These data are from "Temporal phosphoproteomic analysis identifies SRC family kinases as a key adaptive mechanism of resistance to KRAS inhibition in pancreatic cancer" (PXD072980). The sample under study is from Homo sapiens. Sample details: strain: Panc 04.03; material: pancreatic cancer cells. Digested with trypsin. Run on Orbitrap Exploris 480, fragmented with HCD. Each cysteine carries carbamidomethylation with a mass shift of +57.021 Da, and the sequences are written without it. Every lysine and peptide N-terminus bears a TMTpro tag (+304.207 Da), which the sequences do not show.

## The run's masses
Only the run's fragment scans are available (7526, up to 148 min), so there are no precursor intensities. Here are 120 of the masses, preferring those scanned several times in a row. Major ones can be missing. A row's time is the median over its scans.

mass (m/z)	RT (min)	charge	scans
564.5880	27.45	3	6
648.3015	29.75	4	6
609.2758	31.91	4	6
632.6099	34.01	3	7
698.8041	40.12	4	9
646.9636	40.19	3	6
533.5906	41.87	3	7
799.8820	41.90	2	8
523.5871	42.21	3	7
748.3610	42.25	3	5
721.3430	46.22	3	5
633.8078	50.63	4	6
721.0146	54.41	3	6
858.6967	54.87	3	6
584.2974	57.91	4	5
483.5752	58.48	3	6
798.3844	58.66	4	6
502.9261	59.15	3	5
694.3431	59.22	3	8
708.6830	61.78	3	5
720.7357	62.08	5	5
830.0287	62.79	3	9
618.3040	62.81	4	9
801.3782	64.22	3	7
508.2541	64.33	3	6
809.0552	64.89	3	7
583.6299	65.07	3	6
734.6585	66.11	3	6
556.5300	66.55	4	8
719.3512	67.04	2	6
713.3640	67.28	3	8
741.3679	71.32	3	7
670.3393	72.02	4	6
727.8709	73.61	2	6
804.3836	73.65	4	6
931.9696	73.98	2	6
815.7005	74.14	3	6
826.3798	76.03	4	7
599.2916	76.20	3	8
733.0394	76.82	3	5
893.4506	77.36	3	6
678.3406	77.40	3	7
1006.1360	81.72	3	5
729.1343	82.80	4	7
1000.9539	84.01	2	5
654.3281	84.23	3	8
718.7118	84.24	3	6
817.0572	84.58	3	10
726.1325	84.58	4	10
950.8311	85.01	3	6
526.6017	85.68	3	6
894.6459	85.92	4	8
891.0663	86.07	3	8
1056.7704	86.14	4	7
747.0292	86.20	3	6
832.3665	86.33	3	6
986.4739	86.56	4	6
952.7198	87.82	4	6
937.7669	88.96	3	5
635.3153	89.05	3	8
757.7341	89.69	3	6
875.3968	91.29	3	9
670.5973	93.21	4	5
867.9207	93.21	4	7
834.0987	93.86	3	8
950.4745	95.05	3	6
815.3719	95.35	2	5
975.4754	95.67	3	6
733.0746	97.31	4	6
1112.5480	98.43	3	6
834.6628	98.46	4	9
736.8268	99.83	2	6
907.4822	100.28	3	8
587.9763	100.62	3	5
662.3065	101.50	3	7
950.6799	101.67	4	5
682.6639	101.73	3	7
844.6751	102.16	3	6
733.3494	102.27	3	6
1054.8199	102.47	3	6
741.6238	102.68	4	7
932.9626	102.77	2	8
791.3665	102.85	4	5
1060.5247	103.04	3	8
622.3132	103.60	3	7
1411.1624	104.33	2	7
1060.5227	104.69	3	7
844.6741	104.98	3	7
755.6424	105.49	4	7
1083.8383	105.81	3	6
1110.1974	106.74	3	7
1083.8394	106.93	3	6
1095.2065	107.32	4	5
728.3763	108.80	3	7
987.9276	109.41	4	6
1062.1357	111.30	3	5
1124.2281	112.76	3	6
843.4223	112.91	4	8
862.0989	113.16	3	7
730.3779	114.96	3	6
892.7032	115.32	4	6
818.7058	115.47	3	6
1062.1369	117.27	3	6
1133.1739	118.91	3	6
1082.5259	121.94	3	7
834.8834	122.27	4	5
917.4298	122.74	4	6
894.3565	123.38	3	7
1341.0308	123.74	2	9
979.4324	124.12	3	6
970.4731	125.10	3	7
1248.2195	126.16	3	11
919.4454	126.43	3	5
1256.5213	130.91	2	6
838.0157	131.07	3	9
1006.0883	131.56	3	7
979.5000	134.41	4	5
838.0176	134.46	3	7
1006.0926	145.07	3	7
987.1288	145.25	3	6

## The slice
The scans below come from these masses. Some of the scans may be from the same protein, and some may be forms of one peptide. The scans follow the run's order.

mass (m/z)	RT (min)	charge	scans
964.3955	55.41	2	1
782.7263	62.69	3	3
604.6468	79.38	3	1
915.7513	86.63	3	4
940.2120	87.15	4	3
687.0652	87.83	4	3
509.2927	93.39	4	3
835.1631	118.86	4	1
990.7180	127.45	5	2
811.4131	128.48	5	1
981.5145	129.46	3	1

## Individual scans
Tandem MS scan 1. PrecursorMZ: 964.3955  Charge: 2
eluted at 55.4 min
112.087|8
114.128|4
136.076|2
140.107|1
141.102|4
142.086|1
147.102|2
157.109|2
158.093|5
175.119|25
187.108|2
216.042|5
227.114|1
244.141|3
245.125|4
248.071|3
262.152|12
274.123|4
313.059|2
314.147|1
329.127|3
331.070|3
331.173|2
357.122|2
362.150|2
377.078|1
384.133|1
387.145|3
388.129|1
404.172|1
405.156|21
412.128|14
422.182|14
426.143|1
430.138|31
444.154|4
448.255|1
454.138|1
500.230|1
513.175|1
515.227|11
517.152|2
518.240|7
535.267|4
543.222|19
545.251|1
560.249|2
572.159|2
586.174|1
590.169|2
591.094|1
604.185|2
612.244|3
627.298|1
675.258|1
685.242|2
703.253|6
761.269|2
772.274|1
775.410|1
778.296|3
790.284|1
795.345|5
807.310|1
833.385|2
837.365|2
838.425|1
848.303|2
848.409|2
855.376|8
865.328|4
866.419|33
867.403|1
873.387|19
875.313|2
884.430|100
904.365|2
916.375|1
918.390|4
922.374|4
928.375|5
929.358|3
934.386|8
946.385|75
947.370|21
Fragment assignments:
- y1, 175.119
- b4, 884.430
- y1-H2O, 157.109
- y1-NH3, 158.093
- y2-H3PO4, 244.141
- y6-H3PO4, 560.249
- y9-H3PO4, 946.385
- b4-H2O, 866.419
- b4-NH3, 867.403
- imm(R-NH3), 112.087
Candidate: QT[Phospho]RNEEQSGDGS[Phospho]R (0.45); or QT[Phospho]RNEEQS[Phospho]GDGSR (0.40); or something else (0.15)
Source protein: Filaggrin (FLG, P20930), a common contaminant

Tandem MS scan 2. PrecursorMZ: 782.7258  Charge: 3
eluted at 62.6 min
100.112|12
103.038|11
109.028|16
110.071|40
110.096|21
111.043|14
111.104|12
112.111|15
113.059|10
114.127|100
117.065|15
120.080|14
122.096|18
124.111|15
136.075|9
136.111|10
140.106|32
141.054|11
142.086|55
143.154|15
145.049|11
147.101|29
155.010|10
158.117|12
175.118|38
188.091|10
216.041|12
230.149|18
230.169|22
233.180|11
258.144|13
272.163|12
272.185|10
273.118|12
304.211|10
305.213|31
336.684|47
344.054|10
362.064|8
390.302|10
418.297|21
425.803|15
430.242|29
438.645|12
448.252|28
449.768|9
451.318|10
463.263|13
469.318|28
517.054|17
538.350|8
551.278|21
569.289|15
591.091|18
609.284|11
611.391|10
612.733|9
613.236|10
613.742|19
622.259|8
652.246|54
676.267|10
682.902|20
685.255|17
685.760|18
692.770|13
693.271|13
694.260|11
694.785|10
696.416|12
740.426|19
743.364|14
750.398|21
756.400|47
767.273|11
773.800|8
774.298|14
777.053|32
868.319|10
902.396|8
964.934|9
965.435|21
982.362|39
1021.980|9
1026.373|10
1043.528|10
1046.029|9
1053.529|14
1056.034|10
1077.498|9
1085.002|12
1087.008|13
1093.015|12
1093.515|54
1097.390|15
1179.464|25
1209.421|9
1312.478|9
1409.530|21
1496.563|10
Fragment assignments:
- y1, 175.118
- y4, 652.246
- y5, 767.273
- y6, 868.319
- y7, 982.362
- y8, 1097.390
- y10, 1312.478
- y11, 1409.530
- y12, 1496.563
- y13(2+), 964.934
- b1, 418.297
- b2(2+), 425.803
- b3(2+), 469.318
- b7(2+), 682.902
- a1, 390.302
- precursor-NH3(3+), 777.053
- imm(F), 120.080
- imm(Y), 136.075
- imm(Y(ph)), 216.041
- whole tag, 305.213
- y13(2+) 13C, 965.435
Candidate: LKSPSQDNTDSY[Phospho]FR (0.99)
Source protein: Ras GTPase-activating protein nGAP (RASAL2, Q9UJF2)

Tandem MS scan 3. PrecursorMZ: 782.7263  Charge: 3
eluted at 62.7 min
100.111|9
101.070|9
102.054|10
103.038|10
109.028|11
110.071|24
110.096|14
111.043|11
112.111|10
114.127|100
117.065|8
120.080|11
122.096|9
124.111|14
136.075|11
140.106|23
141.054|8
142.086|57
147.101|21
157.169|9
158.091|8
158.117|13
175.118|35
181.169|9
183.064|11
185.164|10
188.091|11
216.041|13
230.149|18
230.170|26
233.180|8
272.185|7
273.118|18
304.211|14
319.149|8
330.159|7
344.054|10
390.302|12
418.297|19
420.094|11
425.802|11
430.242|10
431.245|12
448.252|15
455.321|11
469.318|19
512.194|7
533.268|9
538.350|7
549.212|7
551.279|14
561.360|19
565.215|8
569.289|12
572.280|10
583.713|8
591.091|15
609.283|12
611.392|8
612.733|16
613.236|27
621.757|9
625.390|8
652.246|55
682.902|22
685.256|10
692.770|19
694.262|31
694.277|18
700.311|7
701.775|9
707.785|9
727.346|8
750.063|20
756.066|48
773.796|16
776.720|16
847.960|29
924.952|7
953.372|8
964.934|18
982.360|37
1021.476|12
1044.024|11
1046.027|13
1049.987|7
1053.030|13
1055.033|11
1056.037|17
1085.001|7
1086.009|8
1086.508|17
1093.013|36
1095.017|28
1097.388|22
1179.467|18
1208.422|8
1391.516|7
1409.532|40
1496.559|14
Same precursor as scan 2 and at about the same time. Shared peaks include that scan's b7(2+), y1, y4, y7, y8, y11, y12 and y13(2+).
Fragment assignments:
- y1, 175.118
- y3, 565.215
- y4, 652.246
- y7, 982.360
- y8, 1097.388
- y11, 1409.532
- y12, 1496.559
- y13(2+), 964.934
- b1, 418.297
- b2(2+), 425.802
- b3(2+), 469.318
- b5(2+), 561.360
- b6(2+), 625.390
- b7(2+), 682.902
- b10(2+), 847.960
- y1-NH3, 158.091
- y9-NH3, 1208.422
- y11-H2O, 1391.516
- a1, 390.302
- precursor-H3PO4(3+), 750.063
- precursor-H2O(3+), 776.720
- imm(Q), 101.070
- imm(F), 120.080
- imm(Y), 136.075
- imm(Y(ph)), 216.041
Candidate: LKSPSQDNTDSY[Phospho]FR (0.99)
Source protein: Ras GTPase-activating protein nGAP (RASAL2, Q9UJF2)

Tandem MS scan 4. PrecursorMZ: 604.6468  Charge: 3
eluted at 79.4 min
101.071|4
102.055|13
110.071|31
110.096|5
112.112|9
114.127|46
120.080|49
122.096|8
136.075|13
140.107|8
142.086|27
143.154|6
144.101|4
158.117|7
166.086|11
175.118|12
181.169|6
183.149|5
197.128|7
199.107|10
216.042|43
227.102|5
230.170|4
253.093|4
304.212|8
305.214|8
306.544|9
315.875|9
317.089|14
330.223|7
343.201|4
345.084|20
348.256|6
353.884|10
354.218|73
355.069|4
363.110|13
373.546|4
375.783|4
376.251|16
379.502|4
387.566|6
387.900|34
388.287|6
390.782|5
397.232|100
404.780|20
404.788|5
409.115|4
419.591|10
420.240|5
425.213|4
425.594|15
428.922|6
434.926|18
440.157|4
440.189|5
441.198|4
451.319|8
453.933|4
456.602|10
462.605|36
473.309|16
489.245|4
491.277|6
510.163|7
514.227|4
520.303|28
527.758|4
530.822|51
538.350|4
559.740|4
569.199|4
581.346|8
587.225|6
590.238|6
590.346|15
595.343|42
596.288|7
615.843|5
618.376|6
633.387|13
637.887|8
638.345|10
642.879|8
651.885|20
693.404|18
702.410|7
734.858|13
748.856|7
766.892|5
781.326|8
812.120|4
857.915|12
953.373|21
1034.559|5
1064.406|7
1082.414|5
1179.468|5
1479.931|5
Fragment assignments:
- y1, 166.086
- y2, 409.115
- y3, 510.163
- b1, 376.251
- b2(2+), 404.780
- b3(2+), 473.309
- b4(2+), 530.822
- b5(2+), 595.343
- b6(2+), 651.885
- b7(2+), 702.410
- b6-H2O(2+), 642.879
- b7-H2O(2+), 693.404
- a1, 348.256
- imm(E), 102.055
- imm(H), 110.071
- imm(F), 120.080
- imm(Y), 136.075
- imm(Y(ph)), 216.042
- whole tag, 305.214
Candidate: AKHDELTY[Phospho]F (0.99)
Source protein: Cystatin-B (CSTB, P04080)

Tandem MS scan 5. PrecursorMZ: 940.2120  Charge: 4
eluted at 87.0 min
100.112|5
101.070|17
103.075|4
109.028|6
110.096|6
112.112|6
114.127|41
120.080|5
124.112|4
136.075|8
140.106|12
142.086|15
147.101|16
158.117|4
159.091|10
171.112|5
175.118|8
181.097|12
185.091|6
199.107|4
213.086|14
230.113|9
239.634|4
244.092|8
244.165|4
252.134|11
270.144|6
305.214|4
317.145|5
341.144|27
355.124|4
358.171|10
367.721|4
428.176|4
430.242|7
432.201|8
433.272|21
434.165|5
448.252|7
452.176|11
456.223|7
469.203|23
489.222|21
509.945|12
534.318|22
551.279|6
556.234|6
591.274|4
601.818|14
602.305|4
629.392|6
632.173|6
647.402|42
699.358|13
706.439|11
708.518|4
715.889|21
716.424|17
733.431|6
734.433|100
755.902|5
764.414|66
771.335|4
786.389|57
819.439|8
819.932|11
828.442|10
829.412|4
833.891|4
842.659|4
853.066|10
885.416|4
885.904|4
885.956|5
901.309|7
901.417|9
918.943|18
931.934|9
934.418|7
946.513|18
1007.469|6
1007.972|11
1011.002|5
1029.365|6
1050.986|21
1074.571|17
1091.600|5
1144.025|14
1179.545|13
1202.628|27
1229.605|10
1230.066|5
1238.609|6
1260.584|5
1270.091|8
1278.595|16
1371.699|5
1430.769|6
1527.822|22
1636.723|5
Fragment assignments:
- y1, 175.118
- y3, 432.201
- y4, 489.222
- y5, 602.305
- y6, 699.358
- y7, 786.389
- y8, 901.417
- y10, 1430.769
- y10(2+), 715.889
- y11, 1527.822
- y11(2+), 764.414
- y11(3+), 509.945
- y12(2+), 828.442
- y13(2+), 885.956
- y14(2+), 1007.469
- y15(2+), 1050.986
- y16(2+), 1144.025
- y17(2+), 1179.545
- y18(2+), 1230.066
- y19(2+), 1278.595
- b1, 433.272
- b2, 534.318
- b3, 647.402
- b4, 734.433
- b6, 946.513
- b7, 1074.571
- b8, 1202.628
- y11-NH3(2+), 755.902
- y12-H2O(2+), 819.439
- y12-NH3(2+), 819.932
- y19-NH3(2+), 1270.091
- b3-H2O, 629.392
- b4-H2O, 716.424
- a4, 706.439
- int LG, 171.112
- int PT-H2O, 181.097
- int SP, 185.091
- int PT, 199.107
- int PD, 213.086
- int DQ, 244.092
- int PTA-H2O, 252.134
- int PTA, 270.144
- int PDQ, 341.144
- int SPDQ, 428.176
- int PTAW, 456.223
- int PDQQ, 469.203
- int WSY[Phospho]D, 632.173
- imm(Q), 101.070
- imm(Y), 136.075
- imm(W), 159.091
- whole tag, 305.214
- y14(2+) 13C, 1007.972
Candidate: QTLSPDQQPTAWSY[Phospho]DQPPKDSPLGPCR (0.99)
Source protein: Phosphatidylinositol 3,4,5-trisphosphate 5-phosphatase 1 (INPP5D, Q92835)

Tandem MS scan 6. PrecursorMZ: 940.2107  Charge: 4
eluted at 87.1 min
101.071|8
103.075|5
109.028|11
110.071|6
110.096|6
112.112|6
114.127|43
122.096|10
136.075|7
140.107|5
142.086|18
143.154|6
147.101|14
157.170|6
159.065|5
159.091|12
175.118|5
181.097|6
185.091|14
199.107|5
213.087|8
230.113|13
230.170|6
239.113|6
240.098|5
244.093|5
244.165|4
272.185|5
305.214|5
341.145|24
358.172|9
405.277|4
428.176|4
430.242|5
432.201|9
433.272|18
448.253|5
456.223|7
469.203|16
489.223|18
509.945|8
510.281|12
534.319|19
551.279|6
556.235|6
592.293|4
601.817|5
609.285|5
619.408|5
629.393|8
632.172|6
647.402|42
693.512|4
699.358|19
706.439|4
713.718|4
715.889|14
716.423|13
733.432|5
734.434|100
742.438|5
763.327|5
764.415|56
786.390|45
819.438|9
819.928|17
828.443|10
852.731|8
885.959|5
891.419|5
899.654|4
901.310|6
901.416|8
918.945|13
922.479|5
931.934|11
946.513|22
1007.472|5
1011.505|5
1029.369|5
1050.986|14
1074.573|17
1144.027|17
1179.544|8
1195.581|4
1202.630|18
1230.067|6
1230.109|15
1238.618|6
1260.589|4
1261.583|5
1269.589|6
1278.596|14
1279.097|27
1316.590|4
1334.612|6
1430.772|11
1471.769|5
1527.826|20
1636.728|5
The same precursor as scan 5 and at about the same time. Recurring here: that scan's y12(2+), y13(2+), y14(2+), y15(2+), y16(2+), y17(2+), y18(2+) and y19(2+).
Fragment assignments:
- y1, 175.118
- y3, 432.201
- y4, 489.223
- y6, 699.358
- y7, 786.390
- y8, 901.416
- y10, 1430.772
- y10(2+), 715.889
- y11, 1527.826
- y11(2+), 764.415
- y11(3+), 509.945
- y12(2+), 828.443
- y13(2+), 885.959
- y14(2+), 1007.472
- y15(2+), 1050.986
- y16(2+), 1144.027
- y17(2+), 1179.544
- y18(2+), 1230.067
- y19(2+), 1278.596
- y19(3+), 852.731
- b1, 433.272
- b2, 534.319
- b3, 647.402
- b4, 734.434
- b6, 946.513
- b7, 1074.573
- b8, 1202.630
- b11, 1471.769
- y12-H2O(2+), 819.438
- y12-NH3(2+), 819.928
- y19-H2O(2+), 1269.589
- b3-H2O, 629.393
- b4-H2O, 716.423
- a1, 405.277
- a3, 619.408
- a4, 706.439
- int PT-H2O, 181.097
- int SP, 185.091
- int PT, 199.107
- int PD, 213.087
- int DQ, 244.093
- int PDQ, 341.145
- int SPDQ, 428.176
- int PTAW, 456.223
- int PDQQ, 469.203
- int WSY[Phospho]D, 632.172
- int PPKD, 742.438
- imm(Q), 101.071
- imm(Y), 136.075
- imm(W), 159.091
- whole tag, 305.214
- y11(3+) 13C, 510.281
- y19(2+) 13C, 1279.097
Candidate: QTLSPDQQPTAWSY[Phospho]DQPPKDSPLGPCR (0.99)
Source protein: Phosphatidylinositol 3,4,5-trisphosphate 5-phosphatase 1 (INPP5D, Q92835)

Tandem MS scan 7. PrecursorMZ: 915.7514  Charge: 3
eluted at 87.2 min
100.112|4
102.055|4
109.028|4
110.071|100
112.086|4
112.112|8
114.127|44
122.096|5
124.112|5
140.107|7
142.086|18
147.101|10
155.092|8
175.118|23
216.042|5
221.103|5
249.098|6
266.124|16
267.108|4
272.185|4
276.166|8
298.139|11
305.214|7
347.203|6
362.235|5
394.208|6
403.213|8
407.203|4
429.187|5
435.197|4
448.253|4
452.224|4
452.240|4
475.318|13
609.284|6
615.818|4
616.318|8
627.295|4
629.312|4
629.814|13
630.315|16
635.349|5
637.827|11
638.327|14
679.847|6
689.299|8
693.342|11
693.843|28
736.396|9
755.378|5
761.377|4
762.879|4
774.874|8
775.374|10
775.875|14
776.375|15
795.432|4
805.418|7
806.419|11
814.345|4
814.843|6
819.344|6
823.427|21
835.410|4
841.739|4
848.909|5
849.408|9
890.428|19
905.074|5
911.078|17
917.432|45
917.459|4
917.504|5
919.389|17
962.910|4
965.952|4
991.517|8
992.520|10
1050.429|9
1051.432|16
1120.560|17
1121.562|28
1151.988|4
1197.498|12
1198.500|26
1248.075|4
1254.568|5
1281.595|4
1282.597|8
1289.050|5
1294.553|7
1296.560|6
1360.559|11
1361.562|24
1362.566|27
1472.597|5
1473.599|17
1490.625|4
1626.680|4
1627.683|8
Fragment assignments:
- y1, 175.118
- y2, 276.166
- y3, 347.203
- y5, 689.299
- y7, 919.389
- y8, 1050.429
- y9, 1197.498
- y10, 1360.559
- b1, 362.235
- b2, 475.318
- b3, 635.349
- b4, 736.396
- b5, 823.427
- b7, 991.517
- b8, 1120.560
- b9(2+), 629.312
- b10(2+), 693.342
- b11(2+), 774.874
- b5-H2O, 805.418
- a5, 795.432
- int PAE, 298.139
- int HQY, 429.187
- int PAEH, 435.197
- imm(E), 102.055
- imm(H), 110.071
- imm(R-NH3), 112.086
- imm(Y(ph)), 216.042
- whole tag, 305.214
- b11(2+) 13C, 775.374
- b11(2+) 13C2, 775.875
- b11(2+) 13C3, 776.375
- b7 13C, 992.520
Candidate: GLCTSPAEHQYFMTEY[Phospho]VATR (0.99)
Source protein: Mitogen-activated protein kinase 7 (MAPK7, Q13164)

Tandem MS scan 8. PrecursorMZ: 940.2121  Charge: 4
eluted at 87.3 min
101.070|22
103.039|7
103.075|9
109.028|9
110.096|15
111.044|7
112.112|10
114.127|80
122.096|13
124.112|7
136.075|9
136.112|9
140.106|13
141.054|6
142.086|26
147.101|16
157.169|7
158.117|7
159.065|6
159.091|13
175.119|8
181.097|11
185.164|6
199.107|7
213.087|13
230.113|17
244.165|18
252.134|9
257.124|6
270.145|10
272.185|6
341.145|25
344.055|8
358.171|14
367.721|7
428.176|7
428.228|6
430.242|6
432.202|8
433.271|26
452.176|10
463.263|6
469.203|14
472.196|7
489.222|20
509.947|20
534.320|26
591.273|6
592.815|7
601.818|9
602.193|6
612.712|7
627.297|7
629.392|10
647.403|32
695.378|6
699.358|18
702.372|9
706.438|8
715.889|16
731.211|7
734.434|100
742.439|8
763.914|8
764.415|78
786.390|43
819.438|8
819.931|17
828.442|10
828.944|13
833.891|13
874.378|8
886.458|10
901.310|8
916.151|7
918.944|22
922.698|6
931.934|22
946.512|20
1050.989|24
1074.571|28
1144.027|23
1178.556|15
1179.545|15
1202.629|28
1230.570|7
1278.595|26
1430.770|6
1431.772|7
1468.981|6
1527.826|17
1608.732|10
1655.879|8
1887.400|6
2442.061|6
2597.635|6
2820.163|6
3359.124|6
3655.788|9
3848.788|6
The same precursor as scan 5 and at about the same time. Shared peaks include scan 5's y11, y11(2+), y11(3+), y12(2+), y15(2+), y16(2+), y17(2+) and y19(2+).
Fragment assignments:
- y1, 175.119
- y3, 432.202
- y4, 489.222
- y6, 699.358
- y7, 786.390
- y10, 1430.770
- y10(2+), 715.889
- y11, 1527.826
- y11(2+), 764.415
- y11(3+), 509.947
- y12, 1655.879
- y12(2+), 828.442
- y15(2+), 1050.989
- y16(2+), 1144.027
- y17(2+), 1179.545
- y19(2+), 1278.595
- b1, 433.271
- b2, 534.320
- b3, 647.403
- b4, 734.434
- b6, 946.512
- b7, 1074.571
- b8, 1202.629
- y4-NH3, 472.196
- y12-H2O(2+), 819.438
- y12-NH3(2+), 819.931
- b3-H2O, 629.392
- a4, 706.438
- int PT-H2O, 181.097
- int PT, 199.107
- int PD, 213.087
- int PTA-H2O, 252.134
- int QQ, 257.124
- int PTA, 270.145
- int PDQ, 341.145
- int SPDQ, 428.176
- int PDQQ, 469.203
- int PPKD, 742.439
- imm(Q), 101.070
- imm(Y), 136.075
- imm(W), 159.091
- y12(2+) 13C, 828.944
- y10 13C, 1431.772
Candidate: QTLSPDQQPTAWSY[Phospho]DQPPKDSPLGPCR (0.99)
Source protein: Phosphatidylinositol 3,4,5-trisphosphate 5-phosphatase 1 (INPP5D, Q92835)

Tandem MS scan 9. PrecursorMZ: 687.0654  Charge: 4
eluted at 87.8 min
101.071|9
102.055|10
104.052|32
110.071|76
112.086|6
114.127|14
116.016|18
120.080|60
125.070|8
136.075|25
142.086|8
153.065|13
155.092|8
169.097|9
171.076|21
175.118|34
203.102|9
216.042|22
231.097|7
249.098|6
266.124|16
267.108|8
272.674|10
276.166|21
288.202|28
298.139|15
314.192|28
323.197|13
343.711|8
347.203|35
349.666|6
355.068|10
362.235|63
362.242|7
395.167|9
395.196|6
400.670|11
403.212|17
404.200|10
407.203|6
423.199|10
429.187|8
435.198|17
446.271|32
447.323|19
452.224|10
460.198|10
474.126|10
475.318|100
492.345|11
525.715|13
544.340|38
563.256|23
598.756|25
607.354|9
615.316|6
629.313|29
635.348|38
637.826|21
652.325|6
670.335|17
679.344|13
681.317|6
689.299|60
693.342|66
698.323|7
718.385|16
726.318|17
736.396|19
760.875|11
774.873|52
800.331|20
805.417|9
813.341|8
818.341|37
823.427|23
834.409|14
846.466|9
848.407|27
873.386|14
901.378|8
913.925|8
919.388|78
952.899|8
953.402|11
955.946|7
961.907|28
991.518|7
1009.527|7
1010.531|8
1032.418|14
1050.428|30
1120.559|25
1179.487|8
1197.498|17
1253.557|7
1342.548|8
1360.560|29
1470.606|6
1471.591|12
Same neutral mass as scan 7, in a different charge state. Shared peaks include that scan's y1, y2, y3, y5, y7, y8, y9 and y10.
Fragment assignments:
- y1, 175.118
- y2, 276.166
- y3, 347.203
- y4, 446.271
- y5, 689.299
- y6, 818.341
- y7, 919.388
- y7(2+), 460.198
- y8, 1050.428
- y8(2+), 525.715
- y9, 1197.498
- y10, 1360.560
- y12(2+), 813.341
- y15(2+), 961.907
- b1, 362.235
- b2, 475.318
- b3, 635.348
- b4, 736.396
- b5, 823.427
- b7, 991.518
- b8, 1120.559
- b9(2+), 629.313
- b10(2+), 693.342
- b11(2+), 774.873
- b12(2+), 848.407
- b13(2+), 913.925
- y6-H2O, 800.331
- y6-H2O(2+), 400.670
- y7-H2O, 901.378
- y8-H2O, 1032.418
- y9-H2O, 1179.487
- y10-H2O, 1342.548
- y11-H2O, 1470.606
- y11-NH3, 1471.591
- y15-H2O(2+), 952.899
- y15-NH3(2+), 953.402
- b4-H2O, 718.385
- b5-H2O, 805.417
- b14-NH3(2+), 955.946
- a2, 447.323
- a3, 607.354
- int PA, 169.097
- int TE-CO, 203.102
- int TE, 231.097
- int EH-H2O, 249.098
- int HQ, 266.124
- int EH, 267.108
- int PAE, 298.139
- int EHQ, 395.167
- int HQY, 429.187
- int PAEH, 435.198
- int TEY[Phospho], 474.126
- int PAEHQ, 563.256
- int PAEHQY, 726.318
- imm(Q), 101.071
- imm(E), 102.055
- imm(M), 104.052
- imm(H), 110.071
- imm(R-NH3), 112.086
- imm(F), 120.080
- imm(Y), 136.075
- imm(Y(ph)), 216.042
Candidate: GLCTSPAEHQYFMTEY[Phospho]VATR (0.99)
Source protein: Mitogen-activated protein kinase 7 (MAPK7, Q13164)

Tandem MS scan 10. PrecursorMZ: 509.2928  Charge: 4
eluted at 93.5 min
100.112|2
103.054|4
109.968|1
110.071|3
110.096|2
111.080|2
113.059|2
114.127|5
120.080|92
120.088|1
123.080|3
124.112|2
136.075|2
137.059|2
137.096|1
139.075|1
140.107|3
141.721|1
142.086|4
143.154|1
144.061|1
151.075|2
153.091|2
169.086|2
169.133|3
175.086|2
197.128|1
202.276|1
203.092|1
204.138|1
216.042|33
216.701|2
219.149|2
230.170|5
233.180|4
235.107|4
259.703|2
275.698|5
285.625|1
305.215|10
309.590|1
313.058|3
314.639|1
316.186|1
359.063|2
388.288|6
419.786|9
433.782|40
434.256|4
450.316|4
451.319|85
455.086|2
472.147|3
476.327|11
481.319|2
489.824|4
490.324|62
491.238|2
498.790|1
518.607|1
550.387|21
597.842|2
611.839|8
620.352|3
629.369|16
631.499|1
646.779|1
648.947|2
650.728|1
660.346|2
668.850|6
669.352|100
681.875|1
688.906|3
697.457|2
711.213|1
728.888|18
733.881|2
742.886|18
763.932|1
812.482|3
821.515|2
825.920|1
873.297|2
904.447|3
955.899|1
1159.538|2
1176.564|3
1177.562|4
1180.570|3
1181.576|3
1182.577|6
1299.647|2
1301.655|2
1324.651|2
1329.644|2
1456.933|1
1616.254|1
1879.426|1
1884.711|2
Fragment assignments:
- y1, 451.319
- y2, 550.387
- y2(2+), 275.698
- y3, 697.457
- y4, 812.482
- b1, 434.256
- b2(2+), 433.782
- b3(2+), 490.324
- b4(2+), 611.839
- b5(2+), 669.352
- b6(2+), 742.886
- b3-H2O(2+), 481.319
- b5-H2O(2+), 660.346
- b6-H2O(2+), 733.881
- int Y[Phospho]D, 359.063
- int LY[Phospho]D, 472.147
- int KLY[Phospho]D, 904.447
- imm(F), 120.080
- imm(Y), 136.075
- imm(Y(ph)), 216.042
- whole tag, 305.215
Candidate: EKLY[Phospho]DFVK (0.99)
Source protein: Phosphatidylinositol 3,4,5-trisphosphate 5-phosphatase 1 (INPP5D, Q92835)

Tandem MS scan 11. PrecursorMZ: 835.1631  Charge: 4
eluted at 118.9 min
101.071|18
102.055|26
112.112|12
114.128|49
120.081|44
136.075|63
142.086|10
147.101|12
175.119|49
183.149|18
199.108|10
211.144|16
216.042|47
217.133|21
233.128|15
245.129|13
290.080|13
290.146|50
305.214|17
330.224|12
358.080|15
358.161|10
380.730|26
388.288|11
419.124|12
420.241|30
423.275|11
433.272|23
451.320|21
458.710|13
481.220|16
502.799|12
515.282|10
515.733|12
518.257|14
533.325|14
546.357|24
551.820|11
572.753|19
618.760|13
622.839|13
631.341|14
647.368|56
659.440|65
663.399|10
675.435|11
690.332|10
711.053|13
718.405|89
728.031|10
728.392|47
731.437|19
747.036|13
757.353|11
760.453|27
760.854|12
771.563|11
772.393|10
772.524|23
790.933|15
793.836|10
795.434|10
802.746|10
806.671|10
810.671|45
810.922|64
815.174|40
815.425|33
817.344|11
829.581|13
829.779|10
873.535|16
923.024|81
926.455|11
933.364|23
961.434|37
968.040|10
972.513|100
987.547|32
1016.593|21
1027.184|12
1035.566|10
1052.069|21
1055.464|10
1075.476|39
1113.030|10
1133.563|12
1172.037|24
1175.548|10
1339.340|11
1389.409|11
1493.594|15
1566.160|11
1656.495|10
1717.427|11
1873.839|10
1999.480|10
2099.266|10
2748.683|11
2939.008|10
Fragment assignments:
- y1, 175.119
- y2, 290.146
- y4, 518.257
- y5, 631.341
- y6, 728.392
- y8, 972.513
- y13(2+), 923.024
- y14(2+), 987.547
- y15(2+), 1052.069
- b1, 420.241
- b2, 533.325
- b3, 647.368
- b4, 718.405
- b5, 961.434
- b6, 1075.476
- b9, 1493.594
- precursor-H3PO4(4+), 810.671
- int CEE, 419.124
- int TEK, 663.399
- int EKL, 675.435
- int PTEK, 760.453
- int PTEKL, 873.535
- imm(E), 102.055
- imm(F), 120.081
- imm(Y), 136.075
- imm(Y(ph)), 216.042
- whole tag, 305.214
- precursor-H3PO4(4+) 13C, 810.922
Candidate: DINAY[Phospho]NCEEPTEKLPFPIIDDR (0.99)
Source protein: Peroxiredoxin-6 (PRDX6, P30041)

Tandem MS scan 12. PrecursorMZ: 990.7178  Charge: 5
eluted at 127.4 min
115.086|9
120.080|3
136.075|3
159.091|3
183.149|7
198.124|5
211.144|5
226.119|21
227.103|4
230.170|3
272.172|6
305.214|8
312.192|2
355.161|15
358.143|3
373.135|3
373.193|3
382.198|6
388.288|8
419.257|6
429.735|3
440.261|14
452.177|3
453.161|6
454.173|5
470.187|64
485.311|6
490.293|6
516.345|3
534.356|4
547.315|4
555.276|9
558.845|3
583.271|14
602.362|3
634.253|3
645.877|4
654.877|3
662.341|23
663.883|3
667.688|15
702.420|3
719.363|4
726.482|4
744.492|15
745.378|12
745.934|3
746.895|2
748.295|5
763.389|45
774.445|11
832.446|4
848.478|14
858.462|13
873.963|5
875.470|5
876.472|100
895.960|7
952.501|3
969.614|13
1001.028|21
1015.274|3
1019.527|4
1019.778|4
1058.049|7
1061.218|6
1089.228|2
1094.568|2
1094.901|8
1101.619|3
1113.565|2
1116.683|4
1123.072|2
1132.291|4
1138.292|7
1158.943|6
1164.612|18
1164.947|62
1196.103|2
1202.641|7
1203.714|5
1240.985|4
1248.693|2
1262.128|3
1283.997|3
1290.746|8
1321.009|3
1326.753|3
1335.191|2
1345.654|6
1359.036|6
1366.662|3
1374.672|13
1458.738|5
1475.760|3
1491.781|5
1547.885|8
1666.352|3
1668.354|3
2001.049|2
Fragment assignments:
- y2, 272.172
- y4, 440.261
- y6, 969.614
- y6(2+), 485.311
- y7, 1116.683
- y7(2+), 558.845
- y8, 1203.714
- y8(2+), 602.362
- y9, 1290.746
- y9(2+), 645.877
- y10(2+), 702.420
- y11(2+), 745.934
- y12, 1547.885
- y12(2+), 774.445
- y13(2+), 895.960
- y14(2+), 952.501
- y15, 2001.049
- y15(2+), 1001.028
- y15(3+), 667.688
- y16(2+), 1058.049
- y18(2+), 1196.103
- y21(2+), 1374.672
- y23(3+), 1094.568
- y25(3+), 1164.612
- b1, 419.257
- b2, 490.293
- b3, 547.315
- b4, 662.341
- b5, 763.389
- b6, 876.472
- b10, 1345.654
- b11, 1458.738
- b15(2+), 1101.619
- y17-H2O(2+), 1113.565
- b5-H2O, 745.378
- b6-H2O, 858.462
- a6, 848.478
- int LP-CO, 183.149
- int PQ-CO, 198.124
- int LP, 211.144
- int PQ, 226.119
- int PE, 227.103
- int TLP, 312.192
- int PQE, 355.161
- int PEM, 358.143
- int QED, 373.135
- int PLY[Phospho], 454.173
- int PQED, 470.187
- int TK-H2O, 516.345
- int TK, 534.356
- int PQEDL, 583.271
- int PEMFE, 634.253
- int PLTK, 744.492
- int PEMFEN, 748.295
- imm(F), 120.080
- imm(Y), 136.075
- whole tag, 305.214
- y23(3+) 13C, 1094.901
- y25(3+) 13C, 1164.947
Candidate: NAGDTLPQEDLPLTKPEMFENPLY[Phospho]GSLSSFPKPAPR (0.99)
Source protein: Phosphatidylinositol 3,4,5-trisphosphate 5-phosphatase 1 (INPP5D, Q92835)

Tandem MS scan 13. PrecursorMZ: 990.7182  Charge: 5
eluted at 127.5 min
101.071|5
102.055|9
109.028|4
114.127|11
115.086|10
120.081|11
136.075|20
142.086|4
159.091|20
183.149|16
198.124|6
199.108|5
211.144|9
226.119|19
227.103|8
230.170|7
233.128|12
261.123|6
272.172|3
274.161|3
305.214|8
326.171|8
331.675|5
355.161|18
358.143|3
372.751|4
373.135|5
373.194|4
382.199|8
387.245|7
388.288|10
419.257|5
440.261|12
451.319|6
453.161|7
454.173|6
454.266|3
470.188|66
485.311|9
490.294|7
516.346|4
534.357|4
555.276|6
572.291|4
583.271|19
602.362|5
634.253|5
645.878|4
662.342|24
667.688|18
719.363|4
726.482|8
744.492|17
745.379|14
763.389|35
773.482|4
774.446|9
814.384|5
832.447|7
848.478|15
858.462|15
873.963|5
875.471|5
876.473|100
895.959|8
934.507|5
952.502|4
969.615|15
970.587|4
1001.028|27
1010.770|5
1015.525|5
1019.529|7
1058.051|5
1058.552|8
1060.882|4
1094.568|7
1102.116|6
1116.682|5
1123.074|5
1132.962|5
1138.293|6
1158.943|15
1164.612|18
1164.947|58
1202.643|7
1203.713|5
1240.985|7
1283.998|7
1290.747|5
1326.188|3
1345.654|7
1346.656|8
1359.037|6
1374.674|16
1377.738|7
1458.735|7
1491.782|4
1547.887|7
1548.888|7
Same precursor as scan 12 and at about the same time. The peaks in common include that scan's y13(2+), y14(2+), y15(2+), y15(3+), y16(2+), y21(2+), y23(3+) and y25(3+).
Fragment assignments:
- y2, 272.172
- y4, 440.261
- y6, 969.615
- y6(2+), 485.311
- y7, 1116.682
- y8, 1203.713
- y8(2+), 602.362
- y9, 1290.747
- y9(2+), 645.878
- y12, 1547.887
- y12(2+), 774.446
- y13(2+), 895.959
- y14(2+), 952.502
- y15(2+), 1001.028
- y15(3+), 667.688
- y16(2+), 1058.051
- y21(2+), 1374.674
- y22(3+), 1060.882
- y23(3+), 1094.568
- y25(3+), 1164.612
- b1, 419.257
- b2, 490.294
- b4, 662.342
- b5, 763.389
- b6, 876.473
- b10, 1345.654
- b11, 1458.735
- b5-H2O, 745.379
- b6-H2O, 858.462
- a6, 848.478
- int LP-CO, 183.149
- int PQ-CO, 198.124
- int PE-CO, 199.108
- int LP, 211.144
- int PQ, 226.119
- int PE, 227.103
- int DLP, 326.171
- int PQE, 355.161
- int PEM, 358.143
- int QED, 373.135
- int PLY[Phospho], 454.173
- int PQED, 470.188
- int TK-H2O, 516.346
- int TK, 534.357
- int PQEDL, 583.271
- int PEMFE, 634.253
- int PLTK, 744.492
- int PLTKPE, 970.587
- imm(Q), 101.071
- imm(E), 102.055
- imm(F), 120.081
- imm(Y), 136.075
- whole tag, 305.214
- y16(2+) 13C, 1058.552
- y25(3+) 13C, 1164.947
- b10 13C, 1346.656
- y12 13C, 1548.888
Candidate: NAGDTLPQEDLPLTKPEMFENPLY[Phospho]GSLSSFPKPAPR (0.99)
Source protein: Phosphatidylinositol 3,4,5-trisphosphate 5-phosphatase 1 (INPP5D, Q92835)

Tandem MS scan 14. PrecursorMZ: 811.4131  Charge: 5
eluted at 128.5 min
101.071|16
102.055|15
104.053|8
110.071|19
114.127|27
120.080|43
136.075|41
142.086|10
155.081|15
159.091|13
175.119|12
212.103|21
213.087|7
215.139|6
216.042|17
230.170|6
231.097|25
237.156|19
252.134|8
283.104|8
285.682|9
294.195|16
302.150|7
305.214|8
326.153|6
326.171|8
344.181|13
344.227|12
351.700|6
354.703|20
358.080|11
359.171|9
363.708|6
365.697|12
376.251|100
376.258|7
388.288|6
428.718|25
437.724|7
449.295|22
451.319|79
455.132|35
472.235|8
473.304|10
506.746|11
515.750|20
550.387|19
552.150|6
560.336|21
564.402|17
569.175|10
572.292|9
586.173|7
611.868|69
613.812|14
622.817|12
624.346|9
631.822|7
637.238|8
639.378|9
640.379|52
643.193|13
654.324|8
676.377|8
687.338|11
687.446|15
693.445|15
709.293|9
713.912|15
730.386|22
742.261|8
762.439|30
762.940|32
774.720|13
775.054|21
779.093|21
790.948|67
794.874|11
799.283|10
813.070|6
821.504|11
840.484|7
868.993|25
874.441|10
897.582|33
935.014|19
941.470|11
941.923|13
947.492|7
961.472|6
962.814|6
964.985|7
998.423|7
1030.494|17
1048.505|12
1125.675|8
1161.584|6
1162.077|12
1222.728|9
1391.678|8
Fragment assignments:
- y1, 451.319
- y2, 550.387
- y3, 687.446
- y3(2+), 344.227
- y5, 897.582
- y5(2+), 449.295
- y7, 1125.675
- y8, 1222.728
- y8(2+), 611.868
- y9(2+), 640.379
- y10(2+), 713.912
- y11(2+), 762.439
- y12(2+), 790.948
- y13(2+), 840.484
- y14(2+), 868.993
- y18(3+), 774.720
- b1, 376.251
- b2, 473.304
- b4, 730.386
- b6, 874.441
- b7, 961.472
- b8, 1048.505
- b9, 1161.584
- b11, 1391.678
- b8-H2O, 1030.494
- int GP, 155.081
- int NP, 212.103
- int TE-H2O, 213.087
- int IT, 215.139
- int TE, 231.097
- int GPP, 252.134
- int GPF, 302.150
- int PPM, 326.153
- int ITE-H2O, 326.171
- int ITE, 344.181
- int NY[Phospho], 358.080
- int GPFG, 359.171
- int PNY[Phospho], 455.132
- int NPNY[Phospho], 569.175
- int PNY[Phospho]M, 586.173
- int PNY[Phospho]MG, 643.193
- int PNY[Phospho]MGV, 742.261
- imm(E), 102.055
- imm(M), 104.053
- imm(H), 110.071
- imm(F), 120.080
- imm(Y), 136.075
- imm(Y(ph)), 216.042
- whole tag, 305.214
- y11(2+) 13C, 762.940
- y18(3+) 13C, 775.054
Candidate: APPCSGSSITEIINPNY[Phospho]MGVGPFGPPMPLHVK (0.85); or APPCSGSS[Phospho]ITEIINPNYMGVGPFGPPMPLHVK (0.05); or APPCSGSSIT[Phospho]EIINPNYMGVGPFGPPMPLHVK (0.05)
Source protein: Phosphatidylinositol 3,4,5-trisphosphate 5-phosphatase 1 (INPP5D, Q92835)

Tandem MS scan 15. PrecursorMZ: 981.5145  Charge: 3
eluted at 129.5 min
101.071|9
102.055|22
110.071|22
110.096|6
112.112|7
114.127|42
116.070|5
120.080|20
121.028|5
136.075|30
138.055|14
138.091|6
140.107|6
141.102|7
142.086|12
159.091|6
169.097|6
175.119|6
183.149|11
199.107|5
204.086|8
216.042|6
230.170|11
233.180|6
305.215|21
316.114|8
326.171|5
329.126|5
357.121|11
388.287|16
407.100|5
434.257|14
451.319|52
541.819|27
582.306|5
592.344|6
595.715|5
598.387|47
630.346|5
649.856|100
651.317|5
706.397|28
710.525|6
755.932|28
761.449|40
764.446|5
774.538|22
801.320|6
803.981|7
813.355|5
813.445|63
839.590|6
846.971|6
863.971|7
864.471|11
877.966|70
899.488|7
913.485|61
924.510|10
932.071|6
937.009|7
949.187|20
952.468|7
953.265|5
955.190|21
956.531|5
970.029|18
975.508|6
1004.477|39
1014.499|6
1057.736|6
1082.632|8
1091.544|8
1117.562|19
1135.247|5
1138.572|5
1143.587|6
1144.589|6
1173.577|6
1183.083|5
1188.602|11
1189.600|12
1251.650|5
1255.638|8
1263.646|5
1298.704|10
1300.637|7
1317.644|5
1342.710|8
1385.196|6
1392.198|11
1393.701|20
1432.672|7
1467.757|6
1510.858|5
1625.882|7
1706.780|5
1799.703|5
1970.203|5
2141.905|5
Fragment assignments:
- y1, 451.319
- y2, 598.387
- y3, 761.449
- y4, 1004.477
- y5, 1117.562
- y6, 1188.602
- y7, 1317.644
- y8, 1432.672
- b1, 434.257
- b4, 1082.632
- b4(2+), 541.819
- b5(2+), 592.344
- b6, 1298.704
- b6(2+), 649.856
- b7(2+), 706.397
- b8, 1510.858
- b8(2+), 755.932
- b9, 1625.882
- b9(2+), 813.445
- b10(2+), 877.966
- b11(2+), 913.485
- b12(2+), 970.029
- b13(2+), 1091.544
- precursor-H2O(3+), 975.508
- int DEA, 316.114
- int IY[Phospho]-CO, 329.126
- int IY[Phospho], 357.121
- int Y[Phospho]Y, 407.100
- imm(E), 102.055
- imm(F), 120.080
- imm(Y), 136.075
- imm(Y(ph)), 216.042
- whole tag, 305.215
- y6 13C, 1189.600
Candidate: ETKDTDIVDEAIY[Phospho]YFK (0.99)
Source protein: Actin-related protein 2/3 complex subunit 3 (ARPC3, O15145)

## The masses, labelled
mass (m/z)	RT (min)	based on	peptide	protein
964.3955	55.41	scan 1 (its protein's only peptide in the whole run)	QT[Phospho]RNEEQSGDGS[Phospho]R (site uncertain)	FLG, a contaminant (rests on one peptide)
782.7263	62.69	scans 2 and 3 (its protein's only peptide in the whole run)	LKSPSQDNTDSY[Phospho]FR	RASAL2 (rests on one peptide)
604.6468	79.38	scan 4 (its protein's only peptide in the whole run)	AKHDELTY[Phospho]F	CSTB (rests on one peptide)
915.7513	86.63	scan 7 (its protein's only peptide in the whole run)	GLCTSPAEHQYFMTEY[Phospho]VATR	MAPK7 (rests on one peptide)
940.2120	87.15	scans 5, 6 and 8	QTLSPDQQPTAWSY[Phospho]DQPPKDSPLGPCR	INPP5D
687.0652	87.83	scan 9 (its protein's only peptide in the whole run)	GLCTSPAEHQYFMTEY[Phospho]VATR	MAPK7 (rests on one peptide)
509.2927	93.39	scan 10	EKLY[Phospho]DFVK	INPP5D
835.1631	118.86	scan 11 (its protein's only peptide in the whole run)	DINAY[Phospho]NCEEPTEKLPFPIIDDR	PRDX6 (rests on one peptide)
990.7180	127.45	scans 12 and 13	NAGDTLPQEDLPLTKPEMFENPLY[Phospho]GSLSSFPKPAPR	INPP5D
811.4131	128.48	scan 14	APPCSGSSITEIINPNY[Phospho]MGVGPFGPPMPLHVK (site uncertain)	INPP5D
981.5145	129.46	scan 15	ETKDTDIVDEAIY[Phospho]YFK	ARPC3

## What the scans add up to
- Scans 5, 6, 8, 10, 12, 13 and 14: 4 peptides of Phosphatidylinositol 3,4,5-trisphosphate 5-phosphatase 1 (INPP5D, Q92835). These scans cover residues 862-869, 899-957 and 999-1034 of its 1189 residues.